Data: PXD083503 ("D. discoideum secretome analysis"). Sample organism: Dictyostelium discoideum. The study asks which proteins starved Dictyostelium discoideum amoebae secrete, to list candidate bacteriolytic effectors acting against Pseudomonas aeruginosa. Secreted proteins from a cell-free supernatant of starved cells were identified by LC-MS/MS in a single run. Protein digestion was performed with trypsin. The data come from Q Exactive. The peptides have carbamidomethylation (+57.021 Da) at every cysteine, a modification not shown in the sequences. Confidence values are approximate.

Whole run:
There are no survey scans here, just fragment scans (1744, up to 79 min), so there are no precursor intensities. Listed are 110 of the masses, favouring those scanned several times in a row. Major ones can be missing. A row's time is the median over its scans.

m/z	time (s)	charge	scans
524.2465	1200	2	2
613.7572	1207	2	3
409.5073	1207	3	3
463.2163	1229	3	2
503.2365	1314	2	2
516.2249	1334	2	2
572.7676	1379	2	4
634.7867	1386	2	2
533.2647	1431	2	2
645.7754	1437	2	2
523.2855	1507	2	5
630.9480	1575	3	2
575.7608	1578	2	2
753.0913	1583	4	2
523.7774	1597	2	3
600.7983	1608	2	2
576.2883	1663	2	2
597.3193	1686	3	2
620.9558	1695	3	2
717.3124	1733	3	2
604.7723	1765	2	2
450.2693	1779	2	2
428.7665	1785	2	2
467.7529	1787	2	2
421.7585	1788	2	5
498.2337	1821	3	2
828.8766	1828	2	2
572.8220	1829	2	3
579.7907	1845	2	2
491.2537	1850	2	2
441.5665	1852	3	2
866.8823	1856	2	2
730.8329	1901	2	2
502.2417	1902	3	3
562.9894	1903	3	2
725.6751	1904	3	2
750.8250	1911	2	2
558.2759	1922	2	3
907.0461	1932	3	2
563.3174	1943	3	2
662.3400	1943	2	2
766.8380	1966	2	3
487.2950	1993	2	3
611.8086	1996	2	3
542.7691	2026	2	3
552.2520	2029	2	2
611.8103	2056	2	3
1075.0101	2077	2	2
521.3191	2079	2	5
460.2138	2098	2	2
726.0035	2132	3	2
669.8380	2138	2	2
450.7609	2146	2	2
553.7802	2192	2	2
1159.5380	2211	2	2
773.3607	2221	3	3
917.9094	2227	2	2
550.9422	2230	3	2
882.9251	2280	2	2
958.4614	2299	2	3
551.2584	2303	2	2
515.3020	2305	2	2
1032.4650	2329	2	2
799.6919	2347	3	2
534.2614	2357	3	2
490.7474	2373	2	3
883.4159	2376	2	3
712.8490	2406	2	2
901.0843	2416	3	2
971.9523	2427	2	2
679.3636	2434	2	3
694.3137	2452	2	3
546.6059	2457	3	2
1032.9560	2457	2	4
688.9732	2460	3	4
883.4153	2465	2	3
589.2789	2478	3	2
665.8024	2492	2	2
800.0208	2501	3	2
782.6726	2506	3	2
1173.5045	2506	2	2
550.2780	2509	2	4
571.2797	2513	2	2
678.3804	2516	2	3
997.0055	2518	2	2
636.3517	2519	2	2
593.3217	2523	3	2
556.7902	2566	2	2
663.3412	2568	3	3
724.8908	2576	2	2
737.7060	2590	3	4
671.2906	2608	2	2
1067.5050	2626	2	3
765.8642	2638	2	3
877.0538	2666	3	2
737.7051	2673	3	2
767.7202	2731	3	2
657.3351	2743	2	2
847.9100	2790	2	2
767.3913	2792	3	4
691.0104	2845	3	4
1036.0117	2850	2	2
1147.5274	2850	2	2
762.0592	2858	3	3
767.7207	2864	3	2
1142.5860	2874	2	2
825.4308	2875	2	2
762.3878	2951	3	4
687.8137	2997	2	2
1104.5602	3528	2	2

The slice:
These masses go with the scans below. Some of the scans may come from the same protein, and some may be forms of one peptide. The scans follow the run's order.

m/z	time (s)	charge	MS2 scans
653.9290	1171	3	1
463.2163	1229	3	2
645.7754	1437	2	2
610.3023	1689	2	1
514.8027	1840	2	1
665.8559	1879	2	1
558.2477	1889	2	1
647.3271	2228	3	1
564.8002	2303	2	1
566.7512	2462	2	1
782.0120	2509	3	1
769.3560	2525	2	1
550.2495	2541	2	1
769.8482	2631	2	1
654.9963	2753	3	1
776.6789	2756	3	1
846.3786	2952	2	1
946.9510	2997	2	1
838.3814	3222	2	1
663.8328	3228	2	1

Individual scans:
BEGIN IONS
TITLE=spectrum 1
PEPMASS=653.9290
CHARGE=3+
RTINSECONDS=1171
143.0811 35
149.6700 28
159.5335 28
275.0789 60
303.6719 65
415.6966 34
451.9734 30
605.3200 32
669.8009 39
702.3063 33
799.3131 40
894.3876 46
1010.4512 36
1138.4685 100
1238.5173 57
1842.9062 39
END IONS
Possible sequences:
1. NCAEM[Oxidation]TVEDCESNKEK, 90%
Protein: Uncharacterized protein (DDB_G0270922, Q55DB9)
Peak labels:
y5: 605.32
y7: 894.39
y9: 1138.47
y11(2+): 669.80
b2: 275.08
y13-17(2+): 799.31

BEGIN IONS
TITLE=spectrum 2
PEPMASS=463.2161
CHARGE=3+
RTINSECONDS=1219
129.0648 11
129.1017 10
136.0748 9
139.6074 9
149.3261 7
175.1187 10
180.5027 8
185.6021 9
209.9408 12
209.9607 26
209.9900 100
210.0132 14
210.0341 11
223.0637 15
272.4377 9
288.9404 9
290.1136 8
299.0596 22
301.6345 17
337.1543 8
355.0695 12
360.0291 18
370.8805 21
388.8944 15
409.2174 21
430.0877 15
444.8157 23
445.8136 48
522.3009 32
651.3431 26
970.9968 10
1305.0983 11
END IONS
Possible sequences:
1. GAKDM[Oxidation]M[Oxidation]AEIYAR, 90%
Protein: cathepsin X (ctsZ, Q54R55)
Peak labels:
y1: 175.12
y3: 409.22
y4: 522.30
y5: 651.34
b2: 129.06
Imm-Y: 136.07

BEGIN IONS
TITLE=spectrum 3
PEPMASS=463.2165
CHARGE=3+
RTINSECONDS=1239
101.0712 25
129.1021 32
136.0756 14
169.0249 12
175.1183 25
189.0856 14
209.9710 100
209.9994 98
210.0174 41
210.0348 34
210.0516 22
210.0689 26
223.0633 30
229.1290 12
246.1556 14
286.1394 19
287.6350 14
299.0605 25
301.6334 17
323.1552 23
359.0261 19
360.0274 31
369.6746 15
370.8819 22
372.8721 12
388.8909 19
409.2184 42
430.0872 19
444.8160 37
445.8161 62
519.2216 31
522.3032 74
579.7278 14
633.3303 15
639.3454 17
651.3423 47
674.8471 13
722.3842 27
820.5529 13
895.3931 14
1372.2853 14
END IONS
Same precursor as scan 2 and at about the same time. Recurring here: scan 2's y1, y3, y4 and y5.
Possible sequences:
1. GAKDM[Oxidation]M[Oxidation]AEIYAR, 99%
Protein: cathepsin X (ctsZ, Q54R55)
Peak labels:
y1: 175.12
y2: 246.16
y3: 409.22
y4: 522.30
y5: 651.34
y6: 722.38
b5: 519.22
y2-17: 229.13
y5-18: 633.33
a2: 101.07
Imm-Y: 136.08

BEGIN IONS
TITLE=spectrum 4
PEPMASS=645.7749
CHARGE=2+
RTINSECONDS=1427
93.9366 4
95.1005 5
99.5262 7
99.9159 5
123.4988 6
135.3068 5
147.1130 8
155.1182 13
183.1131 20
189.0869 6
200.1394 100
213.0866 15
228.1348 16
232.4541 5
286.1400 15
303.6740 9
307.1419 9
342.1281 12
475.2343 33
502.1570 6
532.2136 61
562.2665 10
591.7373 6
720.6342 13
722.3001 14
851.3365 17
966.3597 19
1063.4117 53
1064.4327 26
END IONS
Possible sequences:
1. NLPDECSPACK, 99%
Protein: cathepsin X (ctsZ, Q54R55)
Peak labels:
y1: 147.11
y2: 307.14
y4: 475.23
y5: 562.27
y6: 722.30
y7: 851.34
y8: 966.36
y9: 1063.41
y9(2+): 532.21
b2: 228.13
a2: 200.14
PD internal: 213.09
PDE internal: 342.13
PDEC internal: 502.16

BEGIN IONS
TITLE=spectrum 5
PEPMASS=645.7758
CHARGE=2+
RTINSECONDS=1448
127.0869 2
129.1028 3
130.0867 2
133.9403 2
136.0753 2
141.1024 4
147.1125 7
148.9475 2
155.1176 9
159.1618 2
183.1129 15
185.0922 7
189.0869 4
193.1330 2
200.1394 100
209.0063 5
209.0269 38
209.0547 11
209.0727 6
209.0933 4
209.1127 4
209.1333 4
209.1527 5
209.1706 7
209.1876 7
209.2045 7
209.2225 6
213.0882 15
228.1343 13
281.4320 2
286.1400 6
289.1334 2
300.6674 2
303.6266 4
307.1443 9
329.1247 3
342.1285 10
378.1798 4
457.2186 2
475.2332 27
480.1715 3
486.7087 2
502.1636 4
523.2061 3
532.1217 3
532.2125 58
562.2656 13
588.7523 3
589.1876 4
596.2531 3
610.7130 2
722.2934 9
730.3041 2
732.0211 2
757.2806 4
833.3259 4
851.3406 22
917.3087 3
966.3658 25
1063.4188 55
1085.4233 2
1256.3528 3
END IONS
Same precursor as scan 4 and at about the same time. Shared peaks include scan 4's y2, y4, y5, y6, y7, y8, y9 and y9(2+).
Possible sequences:
1. NLPDECSPACK, 99%
Protein: cathepsin X (ctsZ, Q54R55)
Peak labels:
y1: 147.11
y2: 307.14
y3: 378.18
y4: 475.23
y5: 562.27
y6: 722.29
y7: 851.34
y8: 966.37
y9: 1063.42
y9(2+): 532.21
y10(2+): 588.75
b2: 228.13
y1-18: 129.10
y1-17: 130.09
y2-18: 289.13
y7-18: 833.33
y9-18(2+): 523.21
a2: 200.14
SP internal: 185.09
PD internal: 213.09
PDE internal: 342.13
PDEC internal: 502.16

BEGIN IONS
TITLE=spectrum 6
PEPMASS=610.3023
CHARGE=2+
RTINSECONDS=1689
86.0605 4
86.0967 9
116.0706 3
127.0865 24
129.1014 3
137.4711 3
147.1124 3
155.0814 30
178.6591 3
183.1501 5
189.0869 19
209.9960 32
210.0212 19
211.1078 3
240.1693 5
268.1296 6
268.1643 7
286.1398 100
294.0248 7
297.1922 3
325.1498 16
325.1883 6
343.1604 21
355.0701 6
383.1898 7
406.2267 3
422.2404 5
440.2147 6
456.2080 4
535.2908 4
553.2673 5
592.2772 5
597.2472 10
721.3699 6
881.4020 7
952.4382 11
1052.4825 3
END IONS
Possible sequences:
1. GPIACSIDATSK, 95%
Protein: cathepsin X (ctsZ, Q54R55)
Peak labels:
y1: 147.11
y4: 406.23
y7: 721.37
y8: 881.40
y9: 952.44
b2: 155.08
b3: 268.16
y1-18: 129.10
a2: 127.09
a3: 240.17
Imm-L/I: 86.10

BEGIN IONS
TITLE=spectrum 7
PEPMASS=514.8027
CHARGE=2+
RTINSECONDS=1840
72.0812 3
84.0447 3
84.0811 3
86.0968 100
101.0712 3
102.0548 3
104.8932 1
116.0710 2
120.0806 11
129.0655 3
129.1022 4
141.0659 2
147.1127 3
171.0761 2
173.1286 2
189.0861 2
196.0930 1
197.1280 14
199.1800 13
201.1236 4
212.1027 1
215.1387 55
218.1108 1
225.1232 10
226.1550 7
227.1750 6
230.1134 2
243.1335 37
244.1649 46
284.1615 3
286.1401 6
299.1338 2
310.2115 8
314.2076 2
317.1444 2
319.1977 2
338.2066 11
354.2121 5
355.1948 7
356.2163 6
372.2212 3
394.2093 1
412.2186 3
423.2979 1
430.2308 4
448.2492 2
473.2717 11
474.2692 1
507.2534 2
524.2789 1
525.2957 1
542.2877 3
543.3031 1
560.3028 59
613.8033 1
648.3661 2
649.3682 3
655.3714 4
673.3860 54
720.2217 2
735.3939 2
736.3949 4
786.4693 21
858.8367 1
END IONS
Possible sequences:
1. ELILSTQPK, 99%
Protein: cathepsin X (ctsZ, Q54R55)
Peak labels:
y1: 147.11
y2: 244.16
y3: 372.22
y4: 473.27
y5: 560.30
y6: 673.39
y7: 786.47
b2: 243.13
b3: 356.22
y1-18: 129.10
y2-18: 226.16
y3-18: 354.21
y3-17: 355.19
y5-18: 542.29
y6-18: 655.37
b2-18: 225.12
b3-18: 338.21
a1: 102.05
a2: 215.14
ST-18 internal: 171.08
LS-28 internal: 173.13
ST internal: 189.09
LI-28 internal: 199.18
LS internal: 201.12
TQ-18 internal: 212.10
LI internal: 227.18
TQ internal: 230.11
STQ-18 internal: 299.13
ILS internal: 314.21
STQ internal: 317.14
LSTQ internal: 430.23
Imm-E-18: 84.04
Imm-K-17: 84.08
Imm-L/I: 86.10
Imm-Q: 101.07

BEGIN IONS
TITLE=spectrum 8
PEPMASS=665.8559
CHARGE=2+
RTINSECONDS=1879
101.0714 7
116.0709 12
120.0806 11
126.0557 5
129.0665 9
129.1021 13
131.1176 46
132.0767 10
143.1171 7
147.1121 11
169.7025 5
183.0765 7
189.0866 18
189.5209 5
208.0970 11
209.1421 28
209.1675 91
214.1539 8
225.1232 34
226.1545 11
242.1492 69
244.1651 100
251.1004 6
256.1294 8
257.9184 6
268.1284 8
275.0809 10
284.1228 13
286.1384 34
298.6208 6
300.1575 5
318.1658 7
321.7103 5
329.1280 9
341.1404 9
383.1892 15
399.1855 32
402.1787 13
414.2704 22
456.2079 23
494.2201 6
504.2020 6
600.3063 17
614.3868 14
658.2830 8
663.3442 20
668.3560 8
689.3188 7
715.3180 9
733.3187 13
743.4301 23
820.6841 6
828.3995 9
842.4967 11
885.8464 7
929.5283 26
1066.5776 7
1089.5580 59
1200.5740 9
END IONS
Possible sequences:
1. IQCSVETVGIPK, 99%
Protein: Uncharacterized protein (DDB_G0268870, Q55EJ2)
Peak labels:
y1: 147.11
y2: 244.17
y4: 414.27
y6: 614.39
y7: 743.43
y8: 842.50
y9: 929.53
y10: 1089.56
b2: 242.15
b3: 402.18
y1-18: 129.10
y2-18: 226.15
y11-18(2+): 600.31
b2-17: 225.12
a2: 214.15
Imm-Q: 101.07

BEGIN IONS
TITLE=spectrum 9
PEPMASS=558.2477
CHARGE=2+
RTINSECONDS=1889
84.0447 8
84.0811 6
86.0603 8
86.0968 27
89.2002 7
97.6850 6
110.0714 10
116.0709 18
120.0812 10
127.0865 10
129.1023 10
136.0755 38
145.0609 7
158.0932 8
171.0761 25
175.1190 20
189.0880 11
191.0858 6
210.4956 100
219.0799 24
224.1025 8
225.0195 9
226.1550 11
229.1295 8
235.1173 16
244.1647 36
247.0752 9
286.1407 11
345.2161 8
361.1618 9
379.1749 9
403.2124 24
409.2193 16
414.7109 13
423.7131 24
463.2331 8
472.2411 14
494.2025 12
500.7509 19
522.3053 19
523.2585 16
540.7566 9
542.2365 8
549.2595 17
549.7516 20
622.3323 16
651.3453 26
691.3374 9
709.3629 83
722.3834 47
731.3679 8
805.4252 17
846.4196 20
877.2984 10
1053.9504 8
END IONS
Compared with scan 2, the neutral mass is about 272.15 Da lighter. Recurring here: scan 2's y1, y3, y4 and y5.
Possible sequences:
1. DMM[Oxidation]AEIYAR, 98%
Protein: cathepsin X (ctsZ, Q54R55)
Peak labels:
y1: 175.12
y3: 409.22
y4: 522.31
y5: 651.35
y6: 722.38
b2: 247.08
y1-17: 158.09
y2-17: 229.13
y7-64: 805.43
a2: 219.08
Imm-E-18: 84.04
Imm-L/I: 86.10
Imm-Y: 136.08

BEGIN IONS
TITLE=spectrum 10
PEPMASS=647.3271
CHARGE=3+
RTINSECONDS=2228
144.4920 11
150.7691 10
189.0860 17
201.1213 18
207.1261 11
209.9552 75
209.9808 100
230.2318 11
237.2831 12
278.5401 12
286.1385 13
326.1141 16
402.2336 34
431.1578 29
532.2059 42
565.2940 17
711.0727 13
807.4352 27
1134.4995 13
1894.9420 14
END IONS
Possible sequences:
1. KM[Oxidation]VDTLSADGVLEYPTGK, 60%
2. none of these, 40%
Protein: MORN repeat protein (DDB_G0276561, Q86HW2), if the peptide is right
Peak labels:
y4: 402.23
y5: 565.29
y7: 807.44

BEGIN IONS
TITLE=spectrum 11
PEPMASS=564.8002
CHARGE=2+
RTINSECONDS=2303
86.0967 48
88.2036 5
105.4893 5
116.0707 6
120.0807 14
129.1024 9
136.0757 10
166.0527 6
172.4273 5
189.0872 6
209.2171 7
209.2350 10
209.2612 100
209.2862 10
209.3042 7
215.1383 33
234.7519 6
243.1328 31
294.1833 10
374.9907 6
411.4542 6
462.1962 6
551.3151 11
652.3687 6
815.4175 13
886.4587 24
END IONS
Possible sequences:
1. LEAYTSGIFK, 99%
Protein: cathepsin X (ctsZ, Q54R55)
Peak labels:
y2: 294.18
y5: 551.32
y6: 652.37
y7: 815.42
y8: 886.46
b2: 243.13
y1-18: 129.10
a2: 215.14
TS internal: 189.09
Imm-L/I: 86.10
Imm-F: 120.08
Imm-Y: 136.08

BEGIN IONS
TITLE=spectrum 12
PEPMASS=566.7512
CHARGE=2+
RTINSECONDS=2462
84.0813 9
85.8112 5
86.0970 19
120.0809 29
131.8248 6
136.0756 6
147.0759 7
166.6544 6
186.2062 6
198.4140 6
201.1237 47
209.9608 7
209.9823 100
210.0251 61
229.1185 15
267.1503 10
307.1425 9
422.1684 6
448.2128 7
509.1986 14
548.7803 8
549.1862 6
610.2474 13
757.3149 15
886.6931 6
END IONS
Possible sequences:
1. DIFFTSDCK, 99%
Protein: Uncharacterized protein (DDB_G0268870, Q55EJ2)
Peak labels:
y2: 307.14
y3: 422.17
y4: 509.20
y5: 610.25
y6: 757.31
b2: 229.12
a2: 201.12
Imm-K-17: 84.08
Imm-L/I: 86.10
Imm-F: 120.08

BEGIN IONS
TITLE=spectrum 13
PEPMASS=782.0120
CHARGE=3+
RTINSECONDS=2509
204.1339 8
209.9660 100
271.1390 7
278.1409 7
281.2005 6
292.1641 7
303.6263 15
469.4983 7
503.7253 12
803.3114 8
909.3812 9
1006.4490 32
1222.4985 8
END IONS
Possible sequences:
1. YKNPLTCANM[Oxidation]EPPCFWDGK, 60%
2. none of these, 40%
Protein: Uncharacterized protein (DDB_G0270922, Q55DB9), if the peptide is right
Peak labels:
y2: 204.13
y7: 909.38
y8: 1006.45
y8(2+): 503.73
b2: 292.16
PPCFWD internal: 803.31

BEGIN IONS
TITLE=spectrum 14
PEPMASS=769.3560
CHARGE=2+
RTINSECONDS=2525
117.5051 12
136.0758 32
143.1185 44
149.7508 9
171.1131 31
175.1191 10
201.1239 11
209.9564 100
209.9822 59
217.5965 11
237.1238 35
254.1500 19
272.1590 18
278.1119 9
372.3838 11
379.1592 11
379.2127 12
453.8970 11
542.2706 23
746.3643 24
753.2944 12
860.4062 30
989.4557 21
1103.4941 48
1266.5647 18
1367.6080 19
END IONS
Possible sequences:
1. AVTYNENGFYGFR, 99%
Protein: Uncharacterized protein (DDB_G0268870, Q55EJ2)
Peak labels:
y1: 175.12
y3: 379.21
y4: 542.27
y6: 746.36
y7: 860.41
y8: 989.46
y9: 1103.49
y10: 1266.56
y11: 1367.61
b2: 171.11
b3: 272.16
b3-18: 254.15
a2: 143.12
VT internal: 201.12
YN internal: 278.11
TYN internal: 379.16
Imm-Y: 136.08

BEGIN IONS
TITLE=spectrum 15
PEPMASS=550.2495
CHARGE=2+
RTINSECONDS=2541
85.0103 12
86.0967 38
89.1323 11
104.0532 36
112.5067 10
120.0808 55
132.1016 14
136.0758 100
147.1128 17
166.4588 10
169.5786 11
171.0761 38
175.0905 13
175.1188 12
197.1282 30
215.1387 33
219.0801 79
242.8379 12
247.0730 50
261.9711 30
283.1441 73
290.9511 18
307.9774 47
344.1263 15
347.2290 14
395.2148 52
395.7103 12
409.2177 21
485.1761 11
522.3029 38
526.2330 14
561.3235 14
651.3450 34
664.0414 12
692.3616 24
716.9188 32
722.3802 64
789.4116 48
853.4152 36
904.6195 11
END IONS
Against scan 9, the neutral mass is about 16.00 Da lighter. Shared peaks include that scan's b2, y1, y3, y4, y5 and y6.
Possible sequences:
1. DMMAEIYAR, 99%
Protein: cathepsin X (ctsZ, Q54R55)
Peak labels:
y1: 175.12
y3: 409.22
y4: 522.30
y5: 651.35
y6: 722.38
y7: 853.42
b2: 247.07
a2: 219.08
Imm-L/I: 86.10
Imm-M: 104.05
Imm-Y: 136.08
Likely interfering peptide: YFPMDVTVK [z=2] - y1 147.11, y3 347.23, y5 561.32, y6 692.36, y7 789.41

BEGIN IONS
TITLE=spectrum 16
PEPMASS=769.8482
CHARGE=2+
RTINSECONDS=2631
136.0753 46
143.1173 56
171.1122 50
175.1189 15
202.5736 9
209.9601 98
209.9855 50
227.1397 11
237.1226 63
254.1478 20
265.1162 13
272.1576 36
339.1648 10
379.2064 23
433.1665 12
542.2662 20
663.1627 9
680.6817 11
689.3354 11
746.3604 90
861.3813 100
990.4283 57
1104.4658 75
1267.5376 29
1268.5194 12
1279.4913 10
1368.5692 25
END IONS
Against scan 14, the neutral mass is about 0.98 Da heavier. The peaks in common include that scan's b2, b3, y1, y3, y4 and y6. Moved by the same mass: that scan's y7 to 861.38, y8 to 990.43, y9 to 1104.47, y10 to 1267.54, y11 to 1368.57.
Possible sequences:
1. AVTYNEN[Deamidated]GFYGFR, 99%
Protein: Uncharacterized protein (DDB_G0268870, Q55EJ2)
Peak labels:
y1: 175.12
y3: 379.21
y4: 542.27
y5: 689.34
y6: 746.36
y7: 861.38
y8: 990.43
y9: 1104.47
y10: 1267.54
y11: 1368.57
b2: 171.11
b3: 272.16
b3-18: 254.15
a2: 143.12
TY-28 internal: 237.12
TY internal: 265.12
Imm-Y: 136.08

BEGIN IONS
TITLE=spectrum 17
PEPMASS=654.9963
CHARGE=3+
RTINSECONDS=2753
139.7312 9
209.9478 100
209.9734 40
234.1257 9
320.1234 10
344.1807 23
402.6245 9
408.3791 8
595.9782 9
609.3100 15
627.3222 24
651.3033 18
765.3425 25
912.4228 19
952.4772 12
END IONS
Possible sequences:
1. LHQTFPVEVFNFNQDK, 90%
Protein: IPT/TIG domain-containing protein (DDB_G0281967, Q54T73)
Peak labels:
y5: 651.30
y6: 765.34
y7: 912.42
b5: 627.32
b8: 952.48
b5-18: 609.31

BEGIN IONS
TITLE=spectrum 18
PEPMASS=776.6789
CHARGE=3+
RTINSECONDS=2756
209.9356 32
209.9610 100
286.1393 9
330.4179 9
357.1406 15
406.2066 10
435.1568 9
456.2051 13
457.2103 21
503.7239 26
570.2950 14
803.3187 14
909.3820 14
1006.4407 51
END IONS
Possible sequences:
1. YKNPLTCANMEPPCFWDGK, 60%
2. none of these, 40%
Protein: Uncharacterized protein (DDB_G0270922, Q55DB9), if the peptide is right
Peak labels:
y7: 909.38
y8: 1006.44
y8(2+): 503.72
b3: 406.21
PPCFWD internal: 803.32

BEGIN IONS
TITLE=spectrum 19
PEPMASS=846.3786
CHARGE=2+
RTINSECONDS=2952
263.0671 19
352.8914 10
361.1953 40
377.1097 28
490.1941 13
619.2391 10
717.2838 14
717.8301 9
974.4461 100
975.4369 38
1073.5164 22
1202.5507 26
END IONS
Possible sequences:
1. DM[Oxidation]NLEVPQSWDWR, 99%
Protein: cathepsin X (ctsZ, Q54R55)
Peak labels:
y2: 361.20
y7: 974.45
y8: 1073.52
y9: 1202.55
b2: 263.07
b3: 377.11
b4: 490.19
b5: 619.24

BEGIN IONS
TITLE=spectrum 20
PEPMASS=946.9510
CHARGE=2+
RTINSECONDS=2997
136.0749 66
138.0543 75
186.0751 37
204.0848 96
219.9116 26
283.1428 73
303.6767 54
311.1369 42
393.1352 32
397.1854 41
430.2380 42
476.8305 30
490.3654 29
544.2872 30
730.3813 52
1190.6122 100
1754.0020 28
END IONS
Possible sequences:
1. YFGGYDPTYVSVNPWK, 90%
Protein: IPT/TIG domain-containing protein (DDB_G0281967, Q54T73)
Peak labels:
y3: 430.24
y4: 544.29
y6: 730.38
y10: 1190.61
b2: 311.14
a2: 283.14
GGYD internal: 393.14
Imm-Y: 136.07

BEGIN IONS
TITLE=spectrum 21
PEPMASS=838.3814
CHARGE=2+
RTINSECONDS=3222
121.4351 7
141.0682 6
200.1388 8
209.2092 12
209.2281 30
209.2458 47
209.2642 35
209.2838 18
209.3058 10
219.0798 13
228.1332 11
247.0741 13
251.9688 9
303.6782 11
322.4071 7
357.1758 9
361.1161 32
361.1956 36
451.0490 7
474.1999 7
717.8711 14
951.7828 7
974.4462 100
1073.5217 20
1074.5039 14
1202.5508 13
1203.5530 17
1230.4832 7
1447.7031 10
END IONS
Relative to scan 19, the neutral mass is about 15.99 Da lighter. Shared peaks include scan 19's y2, y7, y8 and y9. Moved by the same mass: that scan's b2 to 247.07, b3 to 361.12, b4 to 474.20.
Possible sequences:
1. DMNLEVPQSWDWR, 99%
Protein: cathepsin X (ctsZ, Q54R55)
Peak labels:
y2: 361.20
y7: 974.45
y8: 1073.52
y9: 1202.55
b2: 247.07
b3: 361.12
b4: 474.20
a2: 219.08
NL-28 internal: 200.14
NL internal: 228.13
NLE internal: 357.18
y9 M+1: 1203.55

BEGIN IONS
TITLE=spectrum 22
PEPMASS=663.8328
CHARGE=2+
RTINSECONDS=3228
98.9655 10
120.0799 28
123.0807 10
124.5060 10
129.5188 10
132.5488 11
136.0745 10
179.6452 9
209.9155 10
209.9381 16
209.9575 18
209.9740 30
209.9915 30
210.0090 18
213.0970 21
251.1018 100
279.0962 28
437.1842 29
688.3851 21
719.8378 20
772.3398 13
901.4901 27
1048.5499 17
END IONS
Possible sequences:
1. DYFNVDELLAK, 70%
2. none of these, 30%
Protein: MORN repeat protein (DDB_G0276561, Q86HW2), if the peptide is right
Peak labels:
y6: 688.39
y8: 901.49
y9: 1048.55
b2: 279.10
a2: 251.10
Imm-F: 120.08
Imm-Y: 136.07

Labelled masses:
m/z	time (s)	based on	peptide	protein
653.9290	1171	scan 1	NCAEM[Oxidation]TVEDCESNKEK	Uncharacterized protein (Q55DB9)
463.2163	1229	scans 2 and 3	GAKDM[Oxidation]M[Oxidation]AEIYAR	ctsZ
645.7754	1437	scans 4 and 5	NLPDECSPACK	ctsZ
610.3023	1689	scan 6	GPIACSIDATSK	ctsZ
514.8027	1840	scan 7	ELILSTQPK	ctsZ
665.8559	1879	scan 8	IQCSVETVGIPK	Uncharacterized protein (Q55EJ2)
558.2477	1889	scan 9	DMM[Oxidation]AEIYAR	ctsZ
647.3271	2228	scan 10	KM[Oxidation]VDTLSADGVLEYPTGK (uncertain)	MORN repeat protein (Q86HW2), if the peptide is right
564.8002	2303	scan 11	LEAYTSGIFK	ctsZ
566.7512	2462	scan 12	DIFFTSDCK	Uncharacterized protein (Q55EJ2)
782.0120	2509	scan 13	YKNPLTCANM[Oxidation]EPPCFWDGK (uncertain)	Uncharacterized protein (Q55DB9), if the peptide is right
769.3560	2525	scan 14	AVTYNENGFYGFR	Uncharacterized protein (Q55EJ2)
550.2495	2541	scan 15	DMMAEIYAR	ctsZ
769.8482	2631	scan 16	AVTYNEN[Deamidated]GFYGFR	Uncharacterized protein (Q55EJ2)
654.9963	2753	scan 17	LHQTFPVEVFNFNQDK	IPT/TIG domain-containing protein (Q54T73)
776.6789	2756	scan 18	YKNPLTCANMEPPCFWDGK (uncertain)	Uncharacterized protein (Q55DB9), if the peptide is right
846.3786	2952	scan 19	DM[Oxidation]NLEVPQSWDWR	ctsZ
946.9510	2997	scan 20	YFGGYDPTYVSVNPWK	IPT/TIG domain-containing protein (Q54T73)
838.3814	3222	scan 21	DMNLEVPQSWDWR	ctsZ
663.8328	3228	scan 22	DYFNVDELLAK (uncertain)	MORN repeat protein (Q86HW2), if the peptide is right

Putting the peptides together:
- Scans 2, 3, 4, 5, 6, 7, 9, 11, 15, 19 and 21: 7 peptides of cathepsin X (ctsZ, Q54R55). These scans cover residues 44-65, 157-167 and 194-227 of its 296 residues.
- Scans 8, 12, 14 and 16: 3 peptides of Uncharacterized protein (DDB_G0268870, Q55EJ2). These scans cover residues 71-83, 86-94 and 136-147 of its 247 residues.
- Scans 17 and 20: 2 peptides of IPT/TIG domain-containing protein (DDB_G0281967, Q54T73). These scans cover residues 373-388 and 435-450 of its 707 residues.